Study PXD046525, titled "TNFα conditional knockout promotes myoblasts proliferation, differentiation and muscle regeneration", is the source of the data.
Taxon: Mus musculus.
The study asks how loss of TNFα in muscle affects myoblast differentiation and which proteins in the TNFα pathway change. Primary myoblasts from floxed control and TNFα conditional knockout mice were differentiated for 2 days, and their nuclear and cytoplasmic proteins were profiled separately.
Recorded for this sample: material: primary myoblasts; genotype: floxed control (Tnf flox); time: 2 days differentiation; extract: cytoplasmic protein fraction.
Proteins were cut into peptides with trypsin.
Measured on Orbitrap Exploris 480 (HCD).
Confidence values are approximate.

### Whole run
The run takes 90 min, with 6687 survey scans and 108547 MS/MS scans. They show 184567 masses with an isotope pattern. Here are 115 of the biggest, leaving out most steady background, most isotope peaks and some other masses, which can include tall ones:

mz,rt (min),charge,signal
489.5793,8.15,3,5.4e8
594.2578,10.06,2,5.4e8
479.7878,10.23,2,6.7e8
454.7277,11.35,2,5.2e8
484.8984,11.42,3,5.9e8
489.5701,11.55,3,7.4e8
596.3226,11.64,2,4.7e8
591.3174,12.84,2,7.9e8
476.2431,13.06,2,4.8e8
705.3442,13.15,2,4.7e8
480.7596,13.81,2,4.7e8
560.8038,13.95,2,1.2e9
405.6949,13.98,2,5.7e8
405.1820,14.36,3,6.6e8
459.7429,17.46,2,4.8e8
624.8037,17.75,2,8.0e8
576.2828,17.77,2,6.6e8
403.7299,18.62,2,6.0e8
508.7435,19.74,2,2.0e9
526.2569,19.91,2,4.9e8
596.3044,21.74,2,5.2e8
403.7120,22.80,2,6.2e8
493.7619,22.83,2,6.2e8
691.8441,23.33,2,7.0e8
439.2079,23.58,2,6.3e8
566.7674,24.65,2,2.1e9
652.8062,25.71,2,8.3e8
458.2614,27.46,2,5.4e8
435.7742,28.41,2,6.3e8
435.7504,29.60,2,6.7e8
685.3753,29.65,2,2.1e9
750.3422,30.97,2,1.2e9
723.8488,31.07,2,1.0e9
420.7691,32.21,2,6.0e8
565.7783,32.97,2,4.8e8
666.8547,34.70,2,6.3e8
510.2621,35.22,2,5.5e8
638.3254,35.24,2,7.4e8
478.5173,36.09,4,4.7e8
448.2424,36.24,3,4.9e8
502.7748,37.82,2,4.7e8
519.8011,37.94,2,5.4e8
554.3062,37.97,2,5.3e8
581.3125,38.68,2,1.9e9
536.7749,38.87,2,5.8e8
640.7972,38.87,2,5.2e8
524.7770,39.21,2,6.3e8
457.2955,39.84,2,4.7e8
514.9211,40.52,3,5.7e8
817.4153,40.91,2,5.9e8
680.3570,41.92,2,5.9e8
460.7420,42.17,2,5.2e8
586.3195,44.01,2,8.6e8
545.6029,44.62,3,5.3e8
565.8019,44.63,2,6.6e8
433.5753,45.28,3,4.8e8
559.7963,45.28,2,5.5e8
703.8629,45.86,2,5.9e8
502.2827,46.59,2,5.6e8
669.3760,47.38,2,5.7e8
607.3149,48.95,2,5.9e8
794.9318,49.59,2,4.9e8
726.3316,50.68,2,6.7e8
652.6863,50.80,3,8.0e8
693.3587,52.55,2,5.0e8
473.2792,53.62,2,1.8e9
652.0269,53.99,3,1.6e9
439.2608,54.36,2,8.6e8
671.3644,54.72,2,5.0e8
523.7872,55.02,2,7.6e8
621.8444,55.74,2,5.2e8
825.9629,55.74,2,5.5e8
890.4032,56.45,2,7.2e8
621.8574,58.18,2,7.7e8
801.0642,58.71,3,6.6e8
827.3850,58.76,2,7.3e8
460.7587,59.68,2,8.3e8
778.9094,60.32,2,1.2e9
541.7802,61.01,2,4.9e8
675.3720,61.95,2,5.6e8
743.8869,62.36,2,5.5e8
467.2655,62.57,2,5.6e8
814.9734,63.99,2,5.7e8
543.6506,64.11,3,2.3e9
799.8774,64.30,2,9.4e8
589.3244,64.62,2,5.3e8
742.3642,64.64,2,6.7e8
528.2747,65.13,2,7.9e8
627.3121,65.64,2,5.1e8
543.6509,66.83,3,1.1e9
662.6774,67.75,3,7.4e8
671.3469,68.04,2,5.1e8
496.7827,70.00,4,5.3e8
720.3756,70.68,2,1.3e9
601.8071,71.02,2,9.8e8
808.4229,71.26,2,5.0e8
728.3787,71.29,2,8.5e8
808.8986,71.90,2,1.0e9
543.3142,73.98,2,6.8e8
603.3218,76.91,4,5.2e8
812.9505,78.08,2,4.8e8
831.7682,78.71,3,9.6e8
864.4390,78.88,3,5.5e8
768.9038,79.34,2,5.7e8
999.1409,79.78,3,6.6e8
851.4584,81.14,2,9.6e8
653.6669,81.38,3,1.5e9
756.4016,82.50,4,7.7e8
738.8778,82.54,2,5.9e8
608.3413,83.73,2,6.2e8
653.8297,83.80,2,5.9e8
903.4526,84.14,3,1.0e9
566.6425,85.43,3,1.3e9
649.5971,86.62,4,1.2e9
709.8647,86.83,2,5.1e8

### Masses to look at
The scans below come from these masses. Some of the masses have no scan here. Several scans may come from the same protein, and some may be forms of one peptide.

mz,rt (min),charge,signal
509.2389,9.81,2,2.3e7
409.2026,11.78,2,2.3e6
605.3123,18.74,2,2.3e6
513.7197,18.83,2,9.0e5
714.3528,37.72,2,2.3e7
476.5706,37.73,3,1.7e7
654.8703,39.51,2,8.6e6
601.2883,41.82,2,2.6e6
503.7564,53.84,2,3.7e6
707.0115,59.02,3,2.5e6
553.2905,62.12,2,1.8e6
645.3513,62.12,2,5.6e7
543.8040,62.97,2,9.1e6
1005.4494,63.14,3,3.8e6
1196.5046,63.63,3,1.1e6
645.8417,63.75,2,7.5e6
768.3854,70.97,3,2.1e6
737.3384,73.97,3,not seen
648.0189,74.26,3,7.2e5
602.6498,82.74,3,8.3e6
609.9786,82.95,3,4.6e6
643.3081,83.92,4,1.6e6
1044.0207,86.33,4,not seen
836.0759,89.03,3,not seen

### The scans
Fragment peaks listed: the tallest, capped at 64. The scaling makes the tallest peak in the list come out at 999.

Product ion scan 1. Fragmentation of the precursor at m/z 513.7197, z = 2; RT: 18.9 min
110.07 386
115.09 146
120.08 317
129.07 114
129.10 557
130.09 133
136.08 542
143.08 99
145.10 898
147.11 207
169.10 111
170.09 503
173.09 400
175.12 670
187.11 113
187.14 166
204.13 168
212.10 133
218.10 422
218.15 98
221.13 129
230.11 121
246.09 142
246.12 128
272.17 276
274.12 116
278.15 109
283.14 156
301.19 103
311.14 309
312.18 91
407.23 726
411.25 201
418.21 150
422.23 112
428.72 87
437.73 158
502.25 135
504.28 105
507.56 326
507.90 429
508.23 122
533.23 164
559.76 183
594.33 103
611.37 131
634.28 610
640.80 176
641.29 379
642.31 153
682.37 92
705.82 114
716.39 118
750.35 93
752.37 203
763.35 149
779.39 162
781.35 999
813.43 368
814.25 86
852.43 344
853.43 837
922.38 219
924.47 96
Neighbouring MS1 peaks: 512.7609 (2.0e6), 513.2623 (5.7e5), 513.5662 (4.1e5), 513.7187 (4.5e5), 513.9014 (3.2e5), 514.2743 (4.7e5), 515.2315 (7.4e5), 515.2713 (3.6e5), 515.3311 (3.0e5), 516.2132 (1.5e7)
Assignments: 120.08 = imm F, 175.12 = y1, 218.10 = a2, 246.09 = b2, 418.21 = y3, 533.23 = y4, 634.28 = y5, 763.35 = y6-H2O, 781.35 = y6
Candidates, best first:
* NMFTN(deam)QDR: confident

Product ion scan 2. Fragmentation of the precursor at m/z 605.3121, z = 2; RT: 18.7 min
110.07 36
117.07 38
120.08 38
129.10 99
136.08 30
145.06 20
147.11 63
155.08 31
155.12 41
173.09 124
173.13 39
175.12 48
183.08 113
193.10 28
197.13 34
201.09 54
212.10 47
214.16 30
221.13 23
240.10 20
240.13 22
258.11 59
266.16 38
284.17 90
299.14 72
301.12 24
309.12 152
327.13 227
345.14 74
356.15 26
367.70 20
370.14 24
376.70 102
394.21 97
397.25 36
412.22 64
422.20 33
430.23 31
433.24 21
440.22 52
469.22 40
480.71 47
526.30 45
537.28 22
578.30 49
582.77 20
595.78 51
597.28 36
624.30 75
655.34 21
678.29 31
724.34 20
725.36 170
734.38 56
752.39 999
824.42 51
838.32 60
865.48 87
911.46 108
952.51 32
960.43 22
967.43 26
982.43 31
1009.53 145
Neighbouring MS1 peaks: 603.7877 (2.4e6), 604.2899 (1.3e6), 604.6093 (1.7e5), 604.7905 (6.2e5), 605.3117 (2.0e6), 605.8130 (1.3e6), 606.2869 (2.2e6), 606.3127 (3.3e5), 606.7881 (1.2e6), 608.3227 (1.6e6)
Assignments: 110.07 = imm H, 117.07 = internal GS-CO, 129.10 = y1-H2O, 145.06 = internal GS, 147.11 = y1, 173.09 = a2, 183.08 = b2-H2O, 201.09 = b2, 240.10 = b3-H2O, 258.11 = b3, 266.16 = y2-H2O, 284.17 = y2, 327.13 = b4-H2O, 345.14 = b4, 356.15 = internal PEE, 367.70 = y6-H2O 2+, 376.70 = y6 2+, 397.25 = y3, 433.24 = y7 2+, 440.22 = b5-H2O, 526.30 = y4, 655.34 = y5, 734.38 = y6-H2O, 752.39 = y6, 865.48 = y7, 952.51 = y8, 1009.53 = y9
Candidates, best first:
* EAGSIPEELHK: confident
Likely interfering peptide: DGQSVTSFSQR (2+), giving 175.12 = y1, 301.12 = b3, 537.28 = y4, 725.36 = y6, 824.42 = y7, 911.46 = y8

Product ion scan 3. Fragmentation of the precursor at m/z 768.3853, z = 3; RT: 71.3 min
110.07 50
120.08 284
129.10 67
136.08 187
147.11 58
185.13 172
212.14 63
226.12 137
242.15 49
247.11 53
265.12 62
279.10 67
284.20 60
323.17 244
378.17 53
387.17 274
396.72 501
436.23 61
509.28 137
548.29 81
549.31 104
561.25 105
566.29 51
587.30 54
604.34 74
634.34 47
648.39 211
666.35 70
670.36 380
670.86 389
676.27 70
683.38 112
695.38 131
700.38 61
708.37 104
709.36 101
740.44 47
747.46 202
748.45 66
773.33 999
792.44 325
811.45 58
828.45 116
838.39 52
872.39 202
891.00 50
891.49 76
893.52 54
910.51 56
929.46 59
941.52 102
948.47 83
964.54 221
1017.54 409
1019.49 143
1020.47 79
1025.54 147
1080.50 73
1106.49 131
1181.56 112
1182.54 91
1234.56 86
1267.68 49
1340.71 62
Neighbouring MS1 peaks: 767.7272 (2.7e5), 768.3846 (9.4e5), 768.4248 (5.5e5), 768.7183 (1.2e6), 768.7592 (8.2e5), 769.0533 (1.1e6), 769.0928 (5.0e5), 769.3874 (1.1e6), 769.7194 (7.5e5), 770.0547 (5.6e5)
Assignments: 120.08 = imm F, 185.13 = b2, 284.20 = b3, 387.17 = y6 2+, 561.25 = y4, 587.30 = b6, 676.27 = y5, 700.38 = b7, 773.33 = y6, 828.45 = b8, 872.39 = y7, 941.52 = b9, 1106.49 = y9, 1234.56 = y10
Candidates, best first:
* LAVSSELQIQQSFVPDEC(cam)PR: confident

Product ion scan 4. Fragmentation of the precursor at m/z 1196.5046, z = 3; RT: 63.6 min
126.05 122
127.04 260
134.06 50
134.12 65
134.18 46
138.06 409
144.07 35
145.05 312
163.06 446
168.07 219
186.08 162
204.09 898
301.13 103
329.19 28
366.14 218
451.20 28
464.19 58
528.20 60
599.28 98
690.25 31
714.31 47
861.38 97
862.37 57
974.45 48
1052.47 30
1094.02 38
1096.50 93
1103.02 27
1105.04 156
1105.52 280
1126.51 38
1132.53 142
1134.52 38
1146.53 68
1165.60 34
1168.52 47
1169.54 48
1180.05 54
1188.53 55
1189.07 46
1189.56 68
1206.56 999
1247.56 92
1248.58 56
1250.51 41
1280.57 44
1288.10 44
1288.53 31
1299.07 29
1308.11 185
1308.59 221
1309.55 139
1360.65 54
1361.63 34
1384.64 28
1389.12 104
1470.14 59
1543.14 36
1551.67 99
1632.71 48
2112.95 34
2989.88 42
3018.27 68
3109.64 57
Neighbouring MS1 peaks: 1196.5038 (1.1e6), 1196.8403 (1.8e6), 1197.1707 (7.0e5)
Assignments: 138.06 = HexNAc fragment, 144.07 = HexNAc fragment, 168.07 = HexNAc-2H2O, 186.08 = HexNAc-H2O, 204.09 = HexNAc, 301.13 = b2, 366.14 = HexHexNAc, 464.19 = b3, 528.20 = Hex2HexNAc, 599.28 = y5, 714.31 = y6, 861.38 = y7, 974.45 = y8, 1105.04 = Y0 2+, 1132.53 = y10, 1134.52 = b10, 1206.56 = Y1 2+, 1247.56 = y11, 1308.11 = Y2 2+, 1360.65 = y12, 1389.12 = Y3 2+, 1470.14 = Y4 2+
Candidates, best first:
* YHYN(HexNAc2Hex6)GTLLDGTLFDSSYSR: probable

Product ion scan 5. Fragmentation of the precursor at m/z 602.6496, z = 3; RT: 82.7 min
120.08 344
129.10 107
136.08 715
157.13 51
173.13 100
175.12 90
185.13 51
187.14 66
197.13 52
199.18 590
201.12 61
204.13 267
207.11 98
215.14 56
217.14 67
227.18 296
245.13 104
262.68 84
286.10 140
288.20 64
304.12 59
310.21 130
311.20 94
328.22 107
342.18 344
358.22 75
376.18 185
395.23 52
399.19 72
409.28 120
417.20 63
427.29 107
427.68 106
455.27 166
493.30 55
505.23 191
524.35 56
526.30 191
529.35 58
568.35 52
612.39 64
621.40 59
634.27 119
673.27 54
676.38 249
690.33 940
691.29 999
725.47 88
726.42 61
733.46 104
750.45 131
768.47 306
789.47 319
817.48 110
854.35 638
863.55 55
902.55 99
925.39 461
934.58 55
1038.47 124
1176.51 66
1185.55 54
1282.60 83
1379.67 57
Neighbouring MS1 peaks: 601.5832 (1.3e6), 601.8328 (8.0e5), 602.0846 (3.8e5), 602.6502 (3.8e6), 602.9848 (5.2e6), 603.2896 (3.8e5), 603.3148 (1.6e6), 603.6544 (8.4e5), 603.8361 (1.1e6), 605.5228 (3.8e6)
Assignments: 120.08 = imm F, 129.10 = y1-H2O, 136.08 = imm Y, 157.13 = internal LA-CO, 173.13 = internal TV-CO, 185.13 = internal LA, 187.14 = internal IT-CO, 197.13 = internal VP, 199.18 = a2, 201.12 = internal TV, 204.13 = y2, 215.14 = internal IT, 217.14 = internal PF-CO, 227.18 = b2, 245.13 = internal PF, 310.21 = b3-H2O, 328.22 = b3, 342.18 = internal PPF, 358.22 = internal PFL, 376.18 = y4, 409.28 = b4-H2O, 427.29 = b4, 427.68 = y8 2+, 455.27 = internal PPFL, 505.23 = y5, 524.35 = b5, 526.30 = internal PPFLA, 621.40 = b6, 634.27 = y6, 690.33 = y13 2+, 691.29 = y7, 750.45 = b7-H2O, 768.47 = b7, 854.35 = y8, 863.55 = b8-H2O, 925.39 = y9, 934.58 = b9-H2O, 1038.47 = y10, 1185.55 = y11, 1282.60 = y12
Candidates, best first:
* IITVPPFLAYGEEGDGK: confident

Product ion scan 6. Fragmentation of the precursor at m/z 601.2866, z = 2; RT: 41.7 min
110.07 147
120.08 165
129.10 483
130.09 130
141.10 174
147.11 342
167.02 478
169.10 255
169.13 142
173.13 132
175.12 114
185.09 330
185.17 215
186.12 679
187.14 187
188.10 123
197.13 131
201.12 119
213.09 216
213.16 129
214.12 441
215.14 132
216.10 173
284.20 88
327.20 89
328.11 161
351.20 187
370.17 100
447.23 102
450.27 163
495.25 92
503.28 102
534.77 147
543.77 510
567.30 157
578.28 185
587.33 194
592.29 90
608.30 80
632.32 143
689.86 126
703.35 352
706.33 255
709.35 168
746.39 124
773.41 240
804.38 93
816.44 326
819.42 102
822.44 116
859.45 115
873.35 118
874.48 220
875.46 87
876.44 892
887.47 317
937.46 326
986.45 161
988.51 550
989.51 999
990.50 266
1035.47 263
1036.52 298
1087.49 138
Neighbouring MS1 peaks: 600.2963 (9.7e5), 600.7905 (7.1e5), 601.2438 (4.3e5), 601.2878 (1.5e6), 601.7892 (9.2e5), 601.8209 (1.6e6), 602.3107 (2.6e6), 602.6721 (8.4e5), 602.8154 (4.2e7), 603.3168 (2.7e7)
Assignments: 110.07 = imm H, 120.08 = imm F, 129.10 = y1-H2O, 130.09 = y1-NH3, 147.11 = y1, 185.09 = a2, 213.09 = b2, 328.11 = b3, 351.20 = y3, 450.27 = y4, 534.77 = y9-H2O 2+, 543.77 = y9 2+, 587.33 = y5, 592.29 = precursor-H2O 2+, 773.41 = y6
Candidates, best first:
* DPDTWHVGFK: confident
Likely interfering peptide: NVIGLQMGTNR (2+), giving 175.12 = y1, 214.12 = b2, 327.20 = b3, 447.23 = y4, 578.28 = y5, 706.33 = y6, 819.42 = y7, 876.44 = y8

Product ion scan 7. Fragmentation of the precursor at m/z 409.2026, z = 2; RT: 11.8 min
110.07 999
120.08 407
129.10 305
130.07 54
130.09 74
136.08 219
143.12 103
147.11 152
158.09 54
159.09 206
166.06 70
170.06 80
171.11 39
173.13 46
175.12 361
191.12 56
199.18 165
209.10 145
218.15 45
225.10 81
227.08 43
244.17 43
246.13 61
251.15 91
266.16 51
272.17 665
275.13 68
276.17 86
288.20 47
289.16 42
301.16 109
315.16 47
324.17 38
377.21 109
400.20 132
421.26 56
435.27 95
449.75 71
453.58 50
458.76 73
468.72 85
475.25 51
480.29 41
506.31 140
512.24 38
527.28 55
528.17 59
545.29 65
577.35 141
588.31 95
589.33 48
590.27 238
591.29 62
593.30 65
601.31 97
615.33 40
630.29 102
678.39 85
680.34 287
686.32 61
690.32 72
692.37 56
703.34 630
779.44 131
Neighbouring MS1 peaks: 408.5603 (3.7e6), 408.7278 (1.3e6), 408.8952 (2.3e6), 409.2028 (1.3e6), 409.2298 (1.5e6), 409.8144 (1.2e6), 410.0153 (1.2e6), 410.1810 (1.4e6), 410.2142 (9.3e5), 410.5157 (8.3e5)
Assignments: 110.07 = imm H, 120.08 = imm F, 158.09 = y1-NH3, 175.12 = y1, 225.10 = b2, 400.20 = precursor-H2O 2+, 421.26 = y3, 593.30 = y5, 680.34 = y6
Candidates, best first:
* HSGDFVR: possible

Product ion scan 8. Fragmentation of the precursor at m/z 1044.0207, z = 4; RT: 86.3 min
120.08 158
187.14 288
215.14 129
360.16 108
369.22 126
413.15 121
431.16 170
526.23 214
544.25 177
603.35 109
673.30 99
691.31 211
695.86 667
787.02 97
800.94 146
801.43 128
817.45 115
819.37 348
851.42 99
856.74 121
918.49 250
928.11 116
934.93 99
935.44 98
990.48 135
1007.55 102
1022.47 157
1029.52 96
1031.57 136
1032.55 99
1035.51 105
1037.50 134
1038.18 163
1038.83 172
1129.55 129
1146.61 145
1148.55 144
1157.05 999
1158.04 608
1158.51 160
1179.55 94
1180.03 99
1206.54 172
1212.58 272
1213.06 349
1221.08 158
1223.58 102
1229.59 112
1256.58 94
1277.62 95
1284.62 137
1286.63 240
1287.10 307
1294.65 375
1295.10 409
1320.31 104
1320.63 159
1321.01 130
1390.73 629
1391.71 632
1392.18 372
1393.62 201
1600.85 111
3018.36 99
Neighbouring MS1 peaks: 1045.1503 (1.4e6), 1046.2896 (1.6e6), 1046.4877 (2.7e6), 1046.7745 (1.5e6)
Assignments: 120.08 = imm F, 187.14 = a2, 215.14 = b2, 360.16 = internal PFD, 431.16 = internal DPSM, 603.35 = y5, 695.86 = y12 2+, 800.94 = y14 2+, 817.45 = y7, 819.37 = internal PYWEKD, 918.49 = y8, 928.11 = b23 3+, 1007.55 = b9, 1031.57 = y9, 1146.61 = y10, 1212.58 = b20-NH3 2+, 1221.08 = b20 2+, 1223.58 = b31 3+, 1277.62 = b21-H2O 2+, 1286.63 = b21 2+, 1390.73 = y12, 1600.85 = y14
Candidates, best first:
* TLPVQQKPDC(cam)RPYWEKDDPSMPLPFDLTDVVSELR via the M+1 peak: probable

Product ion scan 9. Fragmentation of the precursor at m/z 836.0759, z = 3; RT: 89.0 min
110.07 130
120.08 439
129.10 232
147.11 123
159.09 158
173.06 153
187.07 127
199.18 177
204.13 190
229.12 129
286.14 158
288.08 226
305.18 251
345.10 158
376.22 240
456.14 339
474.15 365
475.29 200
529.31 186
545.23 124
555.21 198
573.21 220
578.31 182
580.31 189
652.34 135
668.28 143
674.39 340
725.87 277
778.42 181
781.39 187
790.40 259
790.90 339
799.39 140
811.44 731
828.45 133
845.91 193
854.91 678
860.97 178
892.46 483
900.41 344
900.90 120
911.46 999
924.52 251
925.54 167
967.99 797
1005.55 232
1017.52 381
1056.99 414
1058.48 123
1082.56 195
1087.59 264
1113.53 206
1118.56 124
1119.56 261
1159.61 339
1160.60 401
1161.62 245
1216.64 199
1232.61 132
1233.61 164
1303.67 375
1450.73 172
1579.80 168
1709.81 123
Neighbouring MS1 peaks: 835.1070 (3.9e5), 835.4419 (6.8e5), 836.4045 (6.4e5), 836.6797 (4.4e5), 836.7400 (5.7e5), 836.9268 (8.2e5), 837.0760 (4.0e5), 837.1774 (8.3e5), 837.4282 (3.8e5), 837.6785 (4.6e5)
Assignments: 110.07 = imm H, 120.08 = imm F, 129.10 = y1-H2O, 147.11 = y1, 173.06 = b2, 187.07 = internal GE, 204.13 = y2, 229.12 = internal EV, 286.14 = internal GEV, 305.18 = y3, 376.22 = y4, 456.14 = b5-NH3, 475.29 = y5, 555.21 = b6-NH3, 652.34 = y12 2+, 668.28 = b7-NH3, 674.39 = y7, 725.87 = y13 2+, 781.39 = b8-NH3, 790.40 = y14 2+, 790.90 = y14 2+ isotope, 811.44 = y8, 845.91 = y15-H2O 2+, 854.91 = y15 2+, 911.46 = y16 2+, 924.52 = y9, 967.99 = y17 2+, 1017.52 = y18 2+, 1056.99 = b19-H2O 2+, 1087.59 = y10, 1216.64 = y11, 1303.67 = y12, 1450.73 = y13, 1579.80 = y14
Candidates, best first:
* DGNGEVLLEEFSEYIHAQVATGK: confident

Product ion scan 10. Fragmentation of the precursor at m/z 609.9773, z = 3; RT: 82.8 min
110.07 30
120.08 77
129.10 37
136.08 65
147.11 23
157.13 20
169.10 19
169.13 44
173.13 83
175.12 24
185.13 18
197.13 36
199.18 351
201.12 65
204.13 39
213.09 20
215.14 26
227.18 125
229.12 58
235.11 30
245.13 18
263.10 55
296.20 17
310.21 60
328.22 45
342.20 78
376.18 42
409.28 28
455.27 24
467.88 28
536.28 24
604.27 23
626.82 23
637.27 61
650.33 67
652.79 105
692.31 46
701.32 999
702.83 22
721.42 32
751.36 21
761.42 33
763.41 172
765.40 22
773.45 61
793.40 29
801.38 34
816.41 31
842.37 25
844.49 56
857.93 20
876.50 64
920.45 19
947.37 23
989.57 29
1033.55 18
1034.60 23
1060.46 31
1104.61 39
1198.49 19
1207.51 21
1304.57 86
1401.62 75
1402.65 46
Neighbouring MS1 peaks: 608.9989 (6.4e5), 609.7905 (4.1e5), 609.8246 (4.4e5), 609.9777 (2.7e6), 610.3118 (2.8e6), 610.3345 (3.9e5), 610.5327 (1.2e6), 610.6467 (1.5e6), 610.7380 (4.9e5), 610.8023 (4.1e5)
Compared with scan 5, the neutral mass is about 21.98 Da heavier. The peaks in common include scan 5's b2, b3, y2 and y4. Shifted by that mass, divided by the ion's charge: scan 5's y9 to 947.37, y10 to 1060.46, y11 to 1207.51, y12 to 1304.57, y13 2+ to 701.32.
Assignments: 120.08 = imm F, 129.10 = y1-H2O, 136.08 = imm Y, 147.11 = y1, 157.13 = internal LA-CO, 169.13 = internal VP-CO, 173.13 = internal TV-CO, 185.13 = internal LA, 197.13 = internal VP, 199.18 = a2, 201.12 = internal TV, 204.13 = y2, 215.14 = internal IT, 227.18 = b2, 235.11 = internal AY, 245.13 = internal PF, 310.21 = b3-H2O, 328.22 = b3, 376.18 = y4, 409.28 = b4-H2O, 604.27 = y11 2+, 652.79 = y12 2+, 692.31 = y13-H2O 2+, 701.32 = y13 2+, 801.38 = y15 2+, 857.93 = y16 2+, 947.37 = y9, 1060.46 = y10, 1207.51 = y11, 1304.57 = y12, 1401.62 = y13
Candidates, best first:
* IITVPPFLAYGEEGDGK with a sodium ion in place of a proton (+21.982 Da) (unlocalised): probable

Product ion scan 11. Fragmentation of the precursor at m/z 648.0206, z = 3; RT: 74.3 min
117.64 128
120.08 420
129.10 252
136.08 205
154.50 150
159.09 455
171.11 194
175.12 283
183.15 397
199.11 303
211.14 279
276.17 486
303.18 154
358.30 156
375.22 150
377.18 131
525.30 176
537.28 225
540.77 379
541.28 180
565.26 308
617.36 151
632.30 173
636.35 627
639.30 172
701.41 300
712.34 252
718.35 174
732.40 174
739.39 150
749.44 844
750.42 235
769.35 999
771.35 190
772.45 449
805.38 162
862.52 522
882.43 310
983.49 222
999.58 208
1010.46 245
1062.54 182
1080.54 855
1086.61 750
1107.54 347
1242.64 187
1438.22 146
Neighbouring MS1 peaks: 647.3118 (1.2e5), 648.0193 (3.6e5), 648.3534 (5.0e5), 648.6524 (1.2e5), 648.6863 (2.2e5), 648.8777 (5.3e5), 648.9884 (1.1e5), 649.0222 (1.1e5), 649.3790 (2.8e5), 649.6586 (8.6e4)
Assignments: 120.08 = imm F, 171.11 = internal LG, 175.12 = y1, 183.15 = internal LP-CO, 199.11 = internal PT, 211.14 = internal LP, 276.17 = y2, 375.22 = b7 2+, 537.28 = b5, 540.77 = y10 2+, 565.26 = y5, 636.35 = b6, 712.34 = y6, 732.40 = b7-NH3, 749.44 = b7, 769.35 = y7, 862.52 = b8, 882.43 = y8, 983.49 = y9, 1080.54 = y10
Candidates, best first:
* AHLSQVLLPTLGFSSDTR: confident

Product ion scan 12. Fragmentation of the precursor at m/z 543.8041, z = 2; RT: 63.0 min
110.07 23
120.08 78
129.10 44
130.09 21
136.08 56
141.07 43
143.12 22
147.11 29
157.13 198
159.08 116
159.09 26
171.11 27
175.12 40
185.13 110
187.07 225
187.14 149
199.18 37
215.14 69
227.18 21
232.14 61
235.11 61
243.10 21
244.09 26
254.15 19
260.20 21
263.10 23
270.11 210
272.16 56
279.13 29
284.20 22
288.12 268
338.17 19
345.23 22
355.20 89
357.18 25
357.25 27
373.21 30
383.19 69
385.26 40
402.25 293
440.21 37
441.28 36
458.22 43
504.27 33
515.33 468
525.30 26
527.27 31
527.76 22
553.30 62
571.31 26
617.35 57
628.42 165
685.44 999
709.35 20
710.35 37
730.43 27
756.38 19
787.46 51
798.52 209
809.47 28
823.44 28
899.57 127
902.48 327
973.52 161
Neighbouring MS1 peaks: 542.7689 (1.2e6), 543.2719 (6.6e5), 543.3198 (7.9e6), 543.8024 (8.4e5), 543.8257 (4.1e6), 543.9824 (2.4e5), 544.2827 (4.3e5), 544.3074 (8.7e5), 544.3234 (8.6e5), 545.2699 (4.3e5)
Assignments: none
Candidates, best first: unidentified
Part of the spectrum fits: GETLGIIGLGR (2+), giving 175.12 = y1, 187.07 = b2, 232.14 = y2, 288.12 = b3, 345.23 = y3, 402.25 = y4, 458.22 = b5, 515.33 = y5, 571.31 = b6, 628.42 = y6, 685.44 = y7, 798.52 = y8, 899.57 = y9

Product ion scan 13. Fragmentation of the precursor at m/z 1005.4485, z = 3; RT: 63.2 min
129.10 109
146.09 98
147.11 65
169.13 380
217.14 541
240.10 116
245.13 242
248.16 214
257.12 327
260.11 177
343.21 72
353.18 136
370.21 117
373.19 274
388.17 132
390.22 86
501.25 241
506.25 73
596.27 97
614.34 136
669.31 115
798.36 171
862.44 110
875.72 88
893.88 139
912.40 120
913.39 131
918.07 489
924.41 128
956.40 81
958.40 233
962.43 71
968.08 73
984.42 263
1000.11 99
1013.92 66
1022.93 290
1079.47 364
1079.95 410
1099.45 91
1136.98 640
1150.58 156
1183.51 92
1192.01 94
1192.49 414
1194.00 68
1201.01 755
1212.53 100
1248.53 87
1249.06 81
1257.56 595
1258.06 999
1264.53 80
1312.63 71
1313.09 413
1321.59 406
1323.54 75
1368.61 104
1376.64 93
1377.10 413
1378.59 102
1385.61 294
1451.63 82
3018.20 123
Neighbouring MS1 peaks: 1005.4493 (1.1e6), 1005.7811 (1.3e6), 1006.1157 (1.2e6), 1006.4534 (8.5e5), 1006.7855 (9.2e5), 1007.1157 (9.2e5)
Assignments: 129.10 = y1-H2O, 147.11 = y1, 217.14 = a2, 245.13 = b2, 248.16 = y2, 257.12 = internal QQ, 260.11 = internal MQ, 370.21 = internal QQL, 373.19 = b3, 388.17 = internal MQQ, 501.25 = b4, 506.25 = y4, 614.34 = b5, 669.31 = y5, 798.36 = y6, 893.88 = y14 2+, 913.39 = y7, 958.40 = y15 2+, 984.42 = y8, 1013.92 = y16-H2O 2+, 1022.93 = y16 2+, 1079.47 = y17 2+, 1099.45 = y9, 1136.98 = y18 2+, 1192.01 = y19-H2O 2+, 1192.49 = y19-NH3 2+, 1201.01 = y19 2+, 1212.53 = y10, 1248.53 = y20-H2O 2+, 1249.06 = y20-NH3 2+, 1257.56 = y20 2+, 1258.06 = y20 2+ isotope, 1313.09 = y21-NH3 2+, 1321.59 = y21 2+, 1323.54 = y11-H2O, 1377.10 = y22-NH3 2+, 1385.61 = y22 2+
Candidates, best first:
* LMQQLQDLEEC(cam)REELDADEYEETK: confident

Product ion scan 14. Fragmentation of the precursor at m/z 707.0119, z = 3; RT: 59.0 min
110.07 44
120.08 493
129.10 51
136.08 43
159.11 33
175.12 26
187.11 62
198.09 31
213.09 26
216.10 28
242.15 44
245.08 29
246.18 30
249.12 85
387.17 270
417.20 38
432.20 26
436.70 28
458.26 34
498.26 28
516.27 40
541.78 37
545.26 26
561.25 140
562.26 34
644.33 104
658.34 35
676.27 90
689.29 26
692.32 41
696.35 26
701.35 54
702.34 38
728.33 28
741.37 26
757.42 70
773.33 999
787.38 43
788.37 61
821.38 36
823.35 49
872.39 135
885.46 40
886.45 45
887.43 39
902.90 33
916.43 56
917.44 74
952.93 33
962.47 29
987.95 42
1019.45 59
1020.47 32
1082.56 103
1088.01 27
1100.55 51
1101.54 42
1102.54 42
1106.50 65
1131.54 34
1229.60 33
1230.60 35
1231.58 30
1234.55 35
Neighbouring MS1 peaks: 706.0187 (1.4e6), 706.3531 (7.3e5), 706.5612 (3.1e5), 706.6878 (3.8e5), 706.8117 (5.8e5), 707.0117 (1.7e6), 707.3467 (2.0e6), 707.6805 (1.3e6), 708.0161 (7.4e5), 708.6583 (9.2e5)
Relative to scan 3, this peptide measures about 184.12 Da lighter. Shared peaks include scan 3's y4, y5, y6, y6 2+, y7, y9 and y10. Shifted by that mass: scan 3's b7 to 516.27 (b5 here), b8 to 644.33 (b6 here), b9 to 757.42 (b7 here).
Assignments: 120.08 = imm F, 159.11 = a2, 175.12 = y1, 187.11 = b2, 198.09 = internal QS-H2O, 213.09 = internal PD, 216.10 = internal QS, 242.15 = internal LQ, 245.08 = internal DE, 387.17 = y6 2+, 417.20 = internal SSEL, 432.20 = y3, 436.70 = y7 2+, 498.26 = b5-H2O, 516.27 = b5, 561.25 = y4, 644.33 = b6, 676.27 = y5, 757.42 = b7, 773.33 = y6, 872.39 = y7, 885.46 = b8, 1019.45 = y8, 1082.56 = b10-H2O, 1100.55 = b10, 1106.50 = y9, 1229.60 = b11-H2O, 1230.60 = b11-NH3, 1234.55 = y10
Candidates, best first:
* VSSELQIQQSFVPDEC(cam)PR: confident

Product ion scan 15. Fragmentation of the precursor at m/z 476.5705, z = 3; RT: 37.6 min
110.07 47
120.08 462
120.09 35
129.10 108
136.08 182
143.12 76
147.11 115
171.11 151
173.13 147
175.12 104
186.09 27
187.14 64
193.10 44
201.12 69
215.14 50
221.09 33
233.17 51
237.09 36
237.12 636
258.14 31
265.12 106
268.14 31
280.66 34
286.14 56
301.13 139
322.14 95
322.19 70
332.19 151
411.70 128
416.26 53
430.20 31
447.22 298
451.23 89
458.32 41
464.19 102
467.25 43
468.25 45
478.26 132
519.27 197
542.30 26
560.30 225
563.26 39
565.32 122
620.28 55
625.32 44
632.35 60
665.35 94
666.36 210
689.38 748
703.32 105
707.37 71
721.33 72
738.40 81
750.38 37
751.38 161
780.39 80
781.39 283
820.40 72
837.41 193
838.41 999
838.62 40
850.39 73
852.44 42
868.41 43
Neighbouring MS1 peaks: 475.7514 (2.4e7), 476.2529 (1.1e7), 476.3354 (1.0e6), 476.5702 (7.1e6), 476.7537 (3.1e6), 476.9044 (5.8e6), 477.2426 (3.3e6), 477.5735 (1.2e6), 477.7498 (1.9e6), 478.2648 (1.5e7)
Assignments: 110.07 = imm H, 120.08 = imm F, 129.10 = y1-H2O, 136.08 = imm Y, 147.11 = y1, 258.14 = y2-NH3, 280.66 = y5 2+, 301.13 = b2, 332.19 = y3, 430.20 = y4-NH3, 447.22 = y4, 464.19 = b3, 542.30 = y5-H2O, 560.30 = y5, 563.26 = b4, 620.28 = b5, 703.32 = b6-H2O, 707.37 = y6, 721.33 = b6, 850.39 = b7-H2O, 868.41 = b7
Candidates, best first:
* YHYVGTFLDGQK: confident
Likely interfering peptide: IGDTIEFR (2+), giving 171.11 = b2, 175.12 = y1, 286.14 = b3, 322.19 = y2, 451.23 = y3, 780.39 = y6, 837.41 = y7

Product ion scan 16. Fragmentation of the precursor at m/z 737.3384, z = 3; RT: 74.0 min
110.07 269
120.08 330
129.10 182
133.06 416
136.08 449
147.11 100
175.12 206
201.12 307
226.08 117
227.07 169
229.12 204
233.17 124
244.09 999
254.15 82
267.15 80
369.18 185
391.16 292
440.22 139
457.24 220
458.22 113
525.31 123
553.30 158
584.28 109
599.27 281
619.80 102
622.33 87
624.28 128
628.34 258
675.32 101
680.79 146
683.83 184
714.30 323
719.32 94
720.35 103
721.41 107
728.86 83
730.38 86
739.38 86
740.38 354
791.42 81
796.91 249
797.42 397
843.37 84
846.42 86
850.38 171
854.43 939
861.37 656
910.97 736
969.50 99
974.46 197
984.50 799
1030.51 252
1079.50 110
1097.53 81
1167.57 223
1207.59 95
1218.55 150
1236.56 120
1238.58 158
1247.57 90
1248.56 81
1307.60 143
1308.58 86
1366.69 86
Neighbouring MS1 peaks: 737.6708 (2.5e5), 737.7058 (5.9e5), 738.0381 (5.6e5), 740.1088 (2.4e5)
Assignments: 110.07 = imm H, 120.08 = imm F, 136.08 = imm Y, 175.12 = y1, 599.27 = y5, 624.28 = y11 2+, 675.32 = b12 2+, 714.30 = y6, 728.86 = y13-NH3 2+, 843.37 = y7-H2O, 850.38 = b7, 861.37 = y7, 974.46 = y8, 1218.55 = b11-H2O, 1236.56 = b11, 1247.57 = y11
Candidates, best first:
* YHYN(deam)GTLLDGTLFDSSYSR: likely

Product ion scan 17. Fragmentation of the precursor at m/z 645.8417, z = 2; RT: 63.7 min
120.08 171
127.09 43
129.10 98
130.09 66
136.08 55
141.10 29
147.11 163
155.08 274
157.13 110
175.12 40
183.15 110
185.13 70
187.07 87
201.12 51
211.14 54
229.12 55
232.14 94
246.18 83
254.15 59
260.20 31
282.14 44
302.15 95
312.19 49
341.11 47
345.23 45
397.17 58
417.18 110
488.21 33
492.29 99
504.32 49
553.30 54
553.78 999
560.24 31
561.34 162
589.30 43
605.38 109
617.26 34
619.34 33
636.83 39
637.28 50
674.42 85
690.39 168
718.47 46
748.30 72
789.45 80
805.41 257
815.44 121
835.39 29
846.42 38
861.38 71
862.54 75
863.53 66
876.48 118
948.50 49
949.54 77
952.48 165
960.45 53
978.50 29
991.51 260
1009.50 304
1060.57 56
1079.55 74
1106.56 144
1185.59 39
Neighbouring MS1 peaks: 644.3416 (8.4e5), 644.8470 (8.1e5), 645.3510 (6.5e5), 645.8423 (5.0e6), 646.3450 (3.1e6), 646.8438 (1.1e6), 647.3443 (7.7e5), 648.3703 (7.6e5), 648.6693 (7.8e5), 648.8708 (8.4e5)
Assignments: 120.08 = imm F, 127.09 = internal PG-CO, 129.10 = y1-H2O, 130.09 = y1-NH3, 147.11 = y1, 155.08 = internal PG, 157.13 = a2, 185.13 = b2, 187.07 = internal N(deam)A, 246.18 = y2, 302.15 = internal PGF, 417.18 = internal PGFN(deam), 488.21 = internal PGFN(deam)A, 553.78 = y10 2+, 589.30 = y11 2+, 617.26 = internal PGFN(deam)AE, 690.39 = y6, 805.41 = y7, 952.48 = y8, 1009.50 = y9, 1106.56 = y10
Candidates, best first:
* LAPGFN(deam)AEMIVK: confident

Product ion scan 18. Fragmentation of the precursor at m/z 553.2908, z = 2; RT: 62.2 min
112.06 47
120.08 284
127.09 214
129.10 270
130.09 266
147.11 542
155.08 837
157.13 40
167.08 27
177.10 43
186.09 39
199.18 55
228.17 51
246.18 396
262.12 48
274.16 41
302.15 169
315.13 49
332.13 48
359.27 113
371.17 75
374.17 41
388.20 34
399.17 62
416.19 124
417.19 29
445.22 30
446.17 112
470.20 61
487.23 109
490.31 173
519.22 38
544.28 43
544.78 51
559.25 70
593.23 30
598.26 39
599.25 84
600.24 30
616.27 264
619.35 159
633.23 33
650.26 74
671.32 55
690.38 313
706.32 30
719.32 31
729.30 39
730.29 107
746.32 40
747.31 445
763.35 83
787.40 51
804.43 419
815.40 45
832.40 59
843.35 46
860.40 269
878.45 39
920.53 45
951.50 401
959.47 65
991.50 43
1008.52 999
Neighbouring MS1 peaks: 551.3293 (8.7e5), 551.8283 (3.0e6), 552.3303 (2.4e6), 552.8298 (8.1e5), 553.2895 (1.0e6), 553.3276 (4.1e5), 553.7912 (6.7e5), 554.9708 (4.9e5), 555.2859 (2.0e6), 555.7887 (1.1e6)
Compared with scan 17, the neutral mass is about 185.10 Da lighter. Shared peaks include that scan's y1, y2 and y6.
Assignments: 120.08 = imm F, 127.09 = a2, 129.10 = y1-H2O, 130.09 = y1-NH3, 147.11 = y1, 155.08 = b2, 186.09 = internal NA, 228.17 = y2-H2O, 246.18 = y2, 262.12 = internal FN, 274.16 = a3, 302.15 = b3, 315.13 = internal NAE, 332.13 = internal AEM, 359.27 = y3, 388.20 = a4, 399.17 = b4-NH3, 416.19 = b4, 446.17 = internal NAEM, 470.20 = b5-NH3, 487.23 = b5, 490.31 = y4, 544.28 = precursor-H2O 2+, 544.78 = precursor-NH3 2+, 598.26 = b6-H2O, 599.25 = b6-NH3, 616.27 = b6, 619.35 = y5, 690.38 = y6, 719.32 = a7, 729.30 = b7-H2O, 730.29 = b7-NH3, 747.31 = b7, 787.40 = y7-NH3, 804.43 = y7, 832.40 = a8, 860.40 = b8, 951.50 = y8, 959.47 = b9, 991.50 = y9-NH3, 1008.52 = y9
Candidates, best first:
* PGFNAEMIVK: confident

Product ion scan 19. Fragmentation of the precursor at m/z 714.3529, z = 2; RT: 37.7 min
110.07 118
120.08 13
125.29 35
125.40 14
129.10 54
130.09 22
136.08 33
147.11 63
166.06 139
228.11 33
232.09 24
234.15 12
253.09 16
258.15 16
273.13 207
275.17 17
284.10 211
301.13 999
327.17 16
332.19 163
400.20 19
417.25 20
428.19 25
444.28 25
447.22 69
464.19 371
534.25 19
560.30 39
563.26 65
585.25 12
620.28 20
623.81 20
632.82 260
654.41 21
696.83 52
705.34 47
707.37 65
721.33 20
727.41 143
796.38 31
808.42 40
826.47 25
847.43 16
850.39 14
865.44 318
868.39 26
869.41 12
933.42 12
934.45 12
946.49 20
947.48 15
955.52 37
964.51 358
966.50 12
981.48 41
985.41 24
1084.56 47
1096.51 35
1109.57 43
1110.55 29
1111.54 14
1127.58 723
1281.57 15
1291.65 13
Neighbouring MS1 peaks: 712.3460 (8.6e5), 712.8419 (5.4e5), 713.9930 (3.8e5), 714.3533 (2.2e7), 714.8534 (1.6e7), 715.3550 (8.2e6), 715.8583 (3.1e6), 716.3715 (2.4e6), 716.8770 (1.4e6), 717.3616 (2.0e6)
The same neutral mass as scan 15, at another charge and at about the same time. Shared peaks include scan 15's b5, b6, b7, y1, y3, y4, y5 and y6.
Assignments: 110.07 = imm H, 120.08 = imm F, 129.10 = y1-H2O, 130.09 = y1-NH3, 136.08 = imm Y, 147.11 = y1, 258.15 = y2-NH3, 273.13 = a2, 275.17 = y2, 301.13 = b2, 332.19 = y3, 400.20 = internal HYV, 447.22 = y4, 464.19 = b3, 560.30 = y5, 563.26 = b4, 620.28 = b5, 623.81 = y11-H2O 2+, 632.82 = y11 2+, 705.34 = precursor-H2O 2+, 707.37 = y6, 721.33 = b6, 808.42 = y7, 847.43 = y8-H2O, 850.39 = b7-H2O, 865.44 = y8, 868.39 = b7, 946.49 = y9-H2O, 947.48 = y9-NH3, 964.51 = y9, 981.48 = b8, 1096.51 = b9, 1109.57 = y10-H2O, 1110.55 = y10-NH3, 1127.58 = y10
Candidates, best first:
* YHYVGTFLDGQK: confident
Likely interfering peptide: SGSLEEVPNVGVNK (2+), giving 232.09 = b3, 417.25 = y4, 727.41 = y7, 826.47 = y8, 955.52 = y9, 1084.56 = y10

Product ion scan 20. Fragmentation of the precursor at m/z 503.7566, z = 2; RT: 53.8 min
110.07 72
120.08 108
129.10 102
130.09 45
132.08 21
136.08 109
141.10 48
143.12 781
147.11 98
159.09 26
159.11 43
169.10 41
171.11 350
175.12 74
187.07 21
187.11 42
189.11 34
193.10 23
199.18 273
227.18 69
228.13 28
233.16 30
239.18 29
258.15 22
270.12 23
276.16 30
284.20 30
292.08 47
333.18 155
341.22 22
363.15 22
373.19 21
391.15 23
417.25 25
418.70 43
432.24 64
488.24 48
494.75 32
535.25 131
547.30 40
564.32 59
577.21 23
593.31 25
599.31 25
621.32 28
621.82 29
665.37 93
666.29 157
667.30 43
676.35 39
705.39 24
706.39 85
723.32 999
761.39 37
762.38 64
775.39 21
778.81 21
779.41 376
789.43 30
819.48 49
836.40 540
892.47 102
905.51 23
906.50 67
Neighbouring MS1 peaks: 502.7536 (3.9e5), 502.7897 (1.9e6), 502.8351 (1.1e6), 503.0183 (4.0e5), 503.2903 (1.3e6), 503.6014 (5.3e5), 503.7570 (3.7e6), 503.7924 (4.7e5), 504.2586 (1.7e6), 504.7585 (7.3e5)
Assignments: 129.10 = y1-H2O, 130.09 = y1-NH3, 143.12 = a2, 147.11 = y1, 171.11 = b2, 187.07 = internal GE, 199.18 = internal LL-CO, 227.18 = internal LL, 258.15 = y2-H2O, 276.16 = y2, 284.20 = b3, 292.08 = internal GMC, 333.18 = y3, 341.22 = b4, 391.15 = internal GMCV, 418.70 = y8 2+, 432.24 = y4, 494.75 = precursor-H2O 2+, 535.25 = y5, 666.29 = y6, 723.32 = y7, 836.40 = y8
Candidates, best first:
* GLLGMCVGEK: confident

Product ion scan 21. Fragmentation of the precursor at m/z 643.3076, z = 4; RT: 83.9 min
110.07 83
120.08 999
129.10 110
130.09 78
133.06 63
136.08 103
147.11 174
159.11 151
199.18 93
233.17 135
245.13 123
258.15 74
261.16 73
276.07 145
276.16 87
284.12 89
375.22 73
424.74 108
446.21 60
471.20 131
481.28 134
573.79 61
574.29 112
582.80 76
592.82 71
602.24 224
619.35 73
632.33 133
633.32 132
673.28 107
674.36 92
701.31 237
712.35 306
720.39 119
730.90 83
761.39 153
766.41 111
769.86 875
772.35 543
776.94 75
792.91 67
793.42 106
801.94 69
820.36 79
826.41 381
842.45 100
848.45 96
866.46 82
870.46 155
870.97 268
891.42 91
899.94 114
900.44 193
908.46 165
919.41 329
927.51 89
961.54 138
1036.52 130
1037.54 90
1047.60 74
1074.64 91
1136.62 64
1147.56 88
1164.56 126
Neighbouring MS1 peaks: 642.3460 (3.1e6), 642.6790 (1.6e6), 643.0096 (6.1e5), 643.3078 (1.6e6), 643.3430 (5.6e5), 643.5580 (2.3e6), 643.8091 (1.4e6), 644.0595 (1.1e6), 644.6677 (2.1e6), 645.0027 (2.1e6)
Assignments: 110.07 = imm H, 120.08 = imm F, 129.10 = y1-H2O, 130.09 = y1-NH3, 147.11 = y1, 233.17 = internal FL-CO, 258.15 = y2-H2O, 261.16 = internal FL, 276.07 = internal DC(cam), 276.16 = y2, 375.22 = y3, 471.20 = b4, 573.79 = y9-H2O 2+, 574.29 = y9-NH3 2+, 582.80 = y9 2+, 602.24 = b5, 632.33 = y10 2+, 633.32 = y5, 701.31 = b6, 712.35 = y11 2+, 769.86 = y12 2+, 772.35 = b7, 826.41 = y13 2+, 891.42 = y14-NH3 2+, 899.94 = y14 2+, 900.44 = y14 2+ isotope, 908.46 = y7, 919.41 = b8, 1036.52 = y8, 1147.56 = y9-NH3
Candidates, best first:
* FDHAMVAFLDC(cam)VQQFKEEVEK: confident

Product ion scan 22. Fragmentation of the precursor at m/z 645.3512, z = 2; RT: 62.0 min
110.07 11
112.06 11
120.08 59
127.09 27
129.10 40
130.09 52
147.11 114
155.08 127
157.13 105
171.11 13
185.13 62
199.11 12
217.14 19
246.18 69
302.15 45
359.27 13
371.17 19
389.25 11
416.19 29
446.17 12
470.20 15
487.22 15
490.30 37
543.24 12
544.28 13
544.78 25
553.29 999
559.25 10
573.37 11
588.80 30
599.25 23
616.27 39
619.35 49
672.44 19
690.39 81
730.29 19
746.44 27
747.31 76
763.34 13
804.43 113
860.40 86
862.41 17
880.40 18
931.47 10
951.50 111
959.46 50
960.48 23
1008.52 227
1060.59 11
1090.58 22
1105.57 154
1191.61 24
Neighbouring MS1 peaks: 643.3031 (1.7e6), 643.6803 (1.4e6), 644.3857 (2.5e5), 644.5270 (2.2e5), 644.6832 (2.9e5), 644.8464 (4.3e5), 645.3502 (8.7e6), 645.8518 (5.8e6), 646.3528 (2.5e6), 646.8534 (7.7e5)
Compared with scan 17, the neutral mass is about 0.98 Da lighter. Recurring here: that scan's b2, y1, y2 and y6. Moved by the same mass, divided by the ion's charge: scan 17's y7 to 804.43, y8 to 951.50, y9 to 1008.52, y10 to 1105.57, y10 2+ to 553.29.
Assignments: 120.08 = imm F, 127.09 = internal PG-CO, 129.10 = y1-H2O, 130.09 = y1-NH3, 147.11 = y1, 155.08 = internal PG, 157.13 = a2, 185.13 = b2, 246.18 = y2, 302.15 = internal PGF, 359.27 = y3, 416.19 = internal PGFN, 490.30 = y4, 544.28 = y10-H2O 2+, 544.78 = y10-NH3 2+, 553.29 = y10 2+, 588.80 = y11 2+, 616.27 = internal PGFNAE, 619.35 = y5, 690.39 = y6, 804.43 = y7, 951.50 = y8, 1008.52 = y9, 1105.57 = y10
Candidates, best first:
* LAPGFNAEMIVK: confident

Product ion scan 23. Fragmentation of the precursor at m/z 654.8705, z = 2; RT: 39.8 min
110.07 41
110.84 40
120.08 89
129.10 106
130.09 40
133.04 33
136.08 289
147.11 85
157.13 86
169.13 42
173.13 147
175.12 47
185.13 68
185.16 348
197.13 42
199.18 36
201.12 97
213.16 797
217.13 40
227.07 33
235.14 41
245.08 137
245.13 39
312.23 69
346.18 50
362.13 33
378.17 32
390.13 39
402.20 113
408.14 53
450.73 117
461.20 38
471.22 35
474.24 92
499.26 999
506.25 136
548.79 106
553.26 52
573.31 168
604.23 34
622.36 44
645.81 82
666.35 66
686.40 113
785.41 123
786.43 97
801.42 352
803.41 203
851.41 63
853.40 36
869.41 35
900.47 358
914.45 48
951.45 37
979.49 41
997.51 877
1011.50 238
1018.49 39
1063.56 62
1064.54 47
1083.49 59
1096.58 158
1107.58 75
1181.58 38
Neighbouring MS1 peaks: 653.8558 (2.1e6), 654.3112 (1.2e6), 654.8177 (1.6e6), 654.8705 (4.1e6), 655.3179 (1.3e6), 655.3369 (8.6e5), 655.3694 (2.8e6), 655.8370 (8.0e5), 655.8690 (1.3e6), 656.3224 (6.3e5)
Assignments: 110.07 = imm H, 129.10 = y1-H2O, 130.09 = y1-NH3, 136.08 = imm Y, 147.11 = y1, 169.13 = internal VP-CO, 185.16 = a2, 197.13 = internal VP, 213.16 = b2, 312.23 = b3, 402.20 = y7 2+, 450.73 = y8 2+, 499.26 = y9 2+, 548.79 = y10 2+, 553.26 = y5, 666.35 = y6, 803.41 = y7, 900.47 = y8, 997.51 = y9, 1096.58 = y10
Candidates, best first:
* IVVPPHLGYGEK: confident

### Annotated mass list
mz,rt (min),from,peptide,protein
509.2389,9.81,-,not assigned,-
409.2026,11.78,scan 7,HSGDFVR (only a guess),"Fkbp9, if the peptide is right"
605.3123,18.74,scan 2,EAGSIPEELHK,Fto
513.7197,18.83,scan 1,NMFTN(deam)QDR,Fkbp9
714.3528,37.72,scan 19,YHYVGTFLDGQK,Fkbp9
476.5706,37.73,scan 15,YHYVGTFLDGQK,Fkbp9
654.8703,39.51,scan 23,IVVPPHLGYGEK,Fkbp9
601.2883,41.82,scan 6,DPDTWHVGFK,Fto
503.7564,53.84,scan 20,GLLGMCVGEK,Fkbp9
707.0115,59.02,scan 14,VSSELQIQQSFVPDEC(cam)PR,Fkbp9
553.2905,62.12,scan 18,PGFNAEMIVK,Fkbp9
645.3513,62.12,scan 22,LAPGFNAEMIVK,Fkbp9
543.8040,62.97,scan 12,not assigned,-
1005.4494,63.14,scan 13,LMQQLQDLEEC(cam)REELDADEYEETK,Lzic
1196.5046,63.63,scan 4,YHYN(HexNAc2Hex6)GTLLDGTLFDSSYSR,Fkbp9
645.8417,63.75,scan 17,LAPGFN(deam)AEMIVK,Fkbp9
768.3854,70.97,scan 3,LAVSSELQIQQSFVPDEC(cam)PR,Fkbp9
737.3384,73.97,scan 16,YHYN(deam)GTLLDGTLFDSSYSR (uncertain),"Fkbp9, if the peptide is right"
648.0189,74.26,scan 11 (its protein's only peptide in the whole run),AHLSQVLLPTLGFSSDTR,Fbxo7 (rests on one peptide)
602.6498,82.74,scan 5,IITVPPFLAYGEEGDGK,Fkbp9
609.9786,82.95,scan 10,IITVPPFLAYGEEGDGK + a sodium ion in place of a proton (+21.982 Da) (site open),Fkbp9
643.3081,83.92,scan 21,FDHAMVAFLDC(cam)VQQFKEEVEK,Becn1
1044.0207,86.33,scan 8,TLPVQQKPDC(cam)RPYWEKDDPSMPLPFDLTDVVSELR via the M+1 peak,Fto
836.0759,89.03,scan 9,DGNGEVLLEEFSEYIHAQVATGK,Fkbp9

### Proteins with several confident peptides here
- Scans 1, 3, 4, 5, 9, 10, 14, 15, 17, 18, 19, 20, 22 and 23: 11 peptides of Peptidyl-prolyl cis-trans isomerase FKBP9 (Fkbp9, Q9Z247). These scans cover residues 30-49, 59-70, 209-218, 220-236, 283-301, 333-344, 503-525 and 528-547 of its 570 residues. Scans 7 and 16 may belong here too.
- Scans 2, 6 and 8: 3 peptides of Alpha-ketoglutarate-dependent dioxygenase FTO (Fto, Q8BGW1). These scans cover residues 53-63, 263-272 and 460-494 of its 502 residues.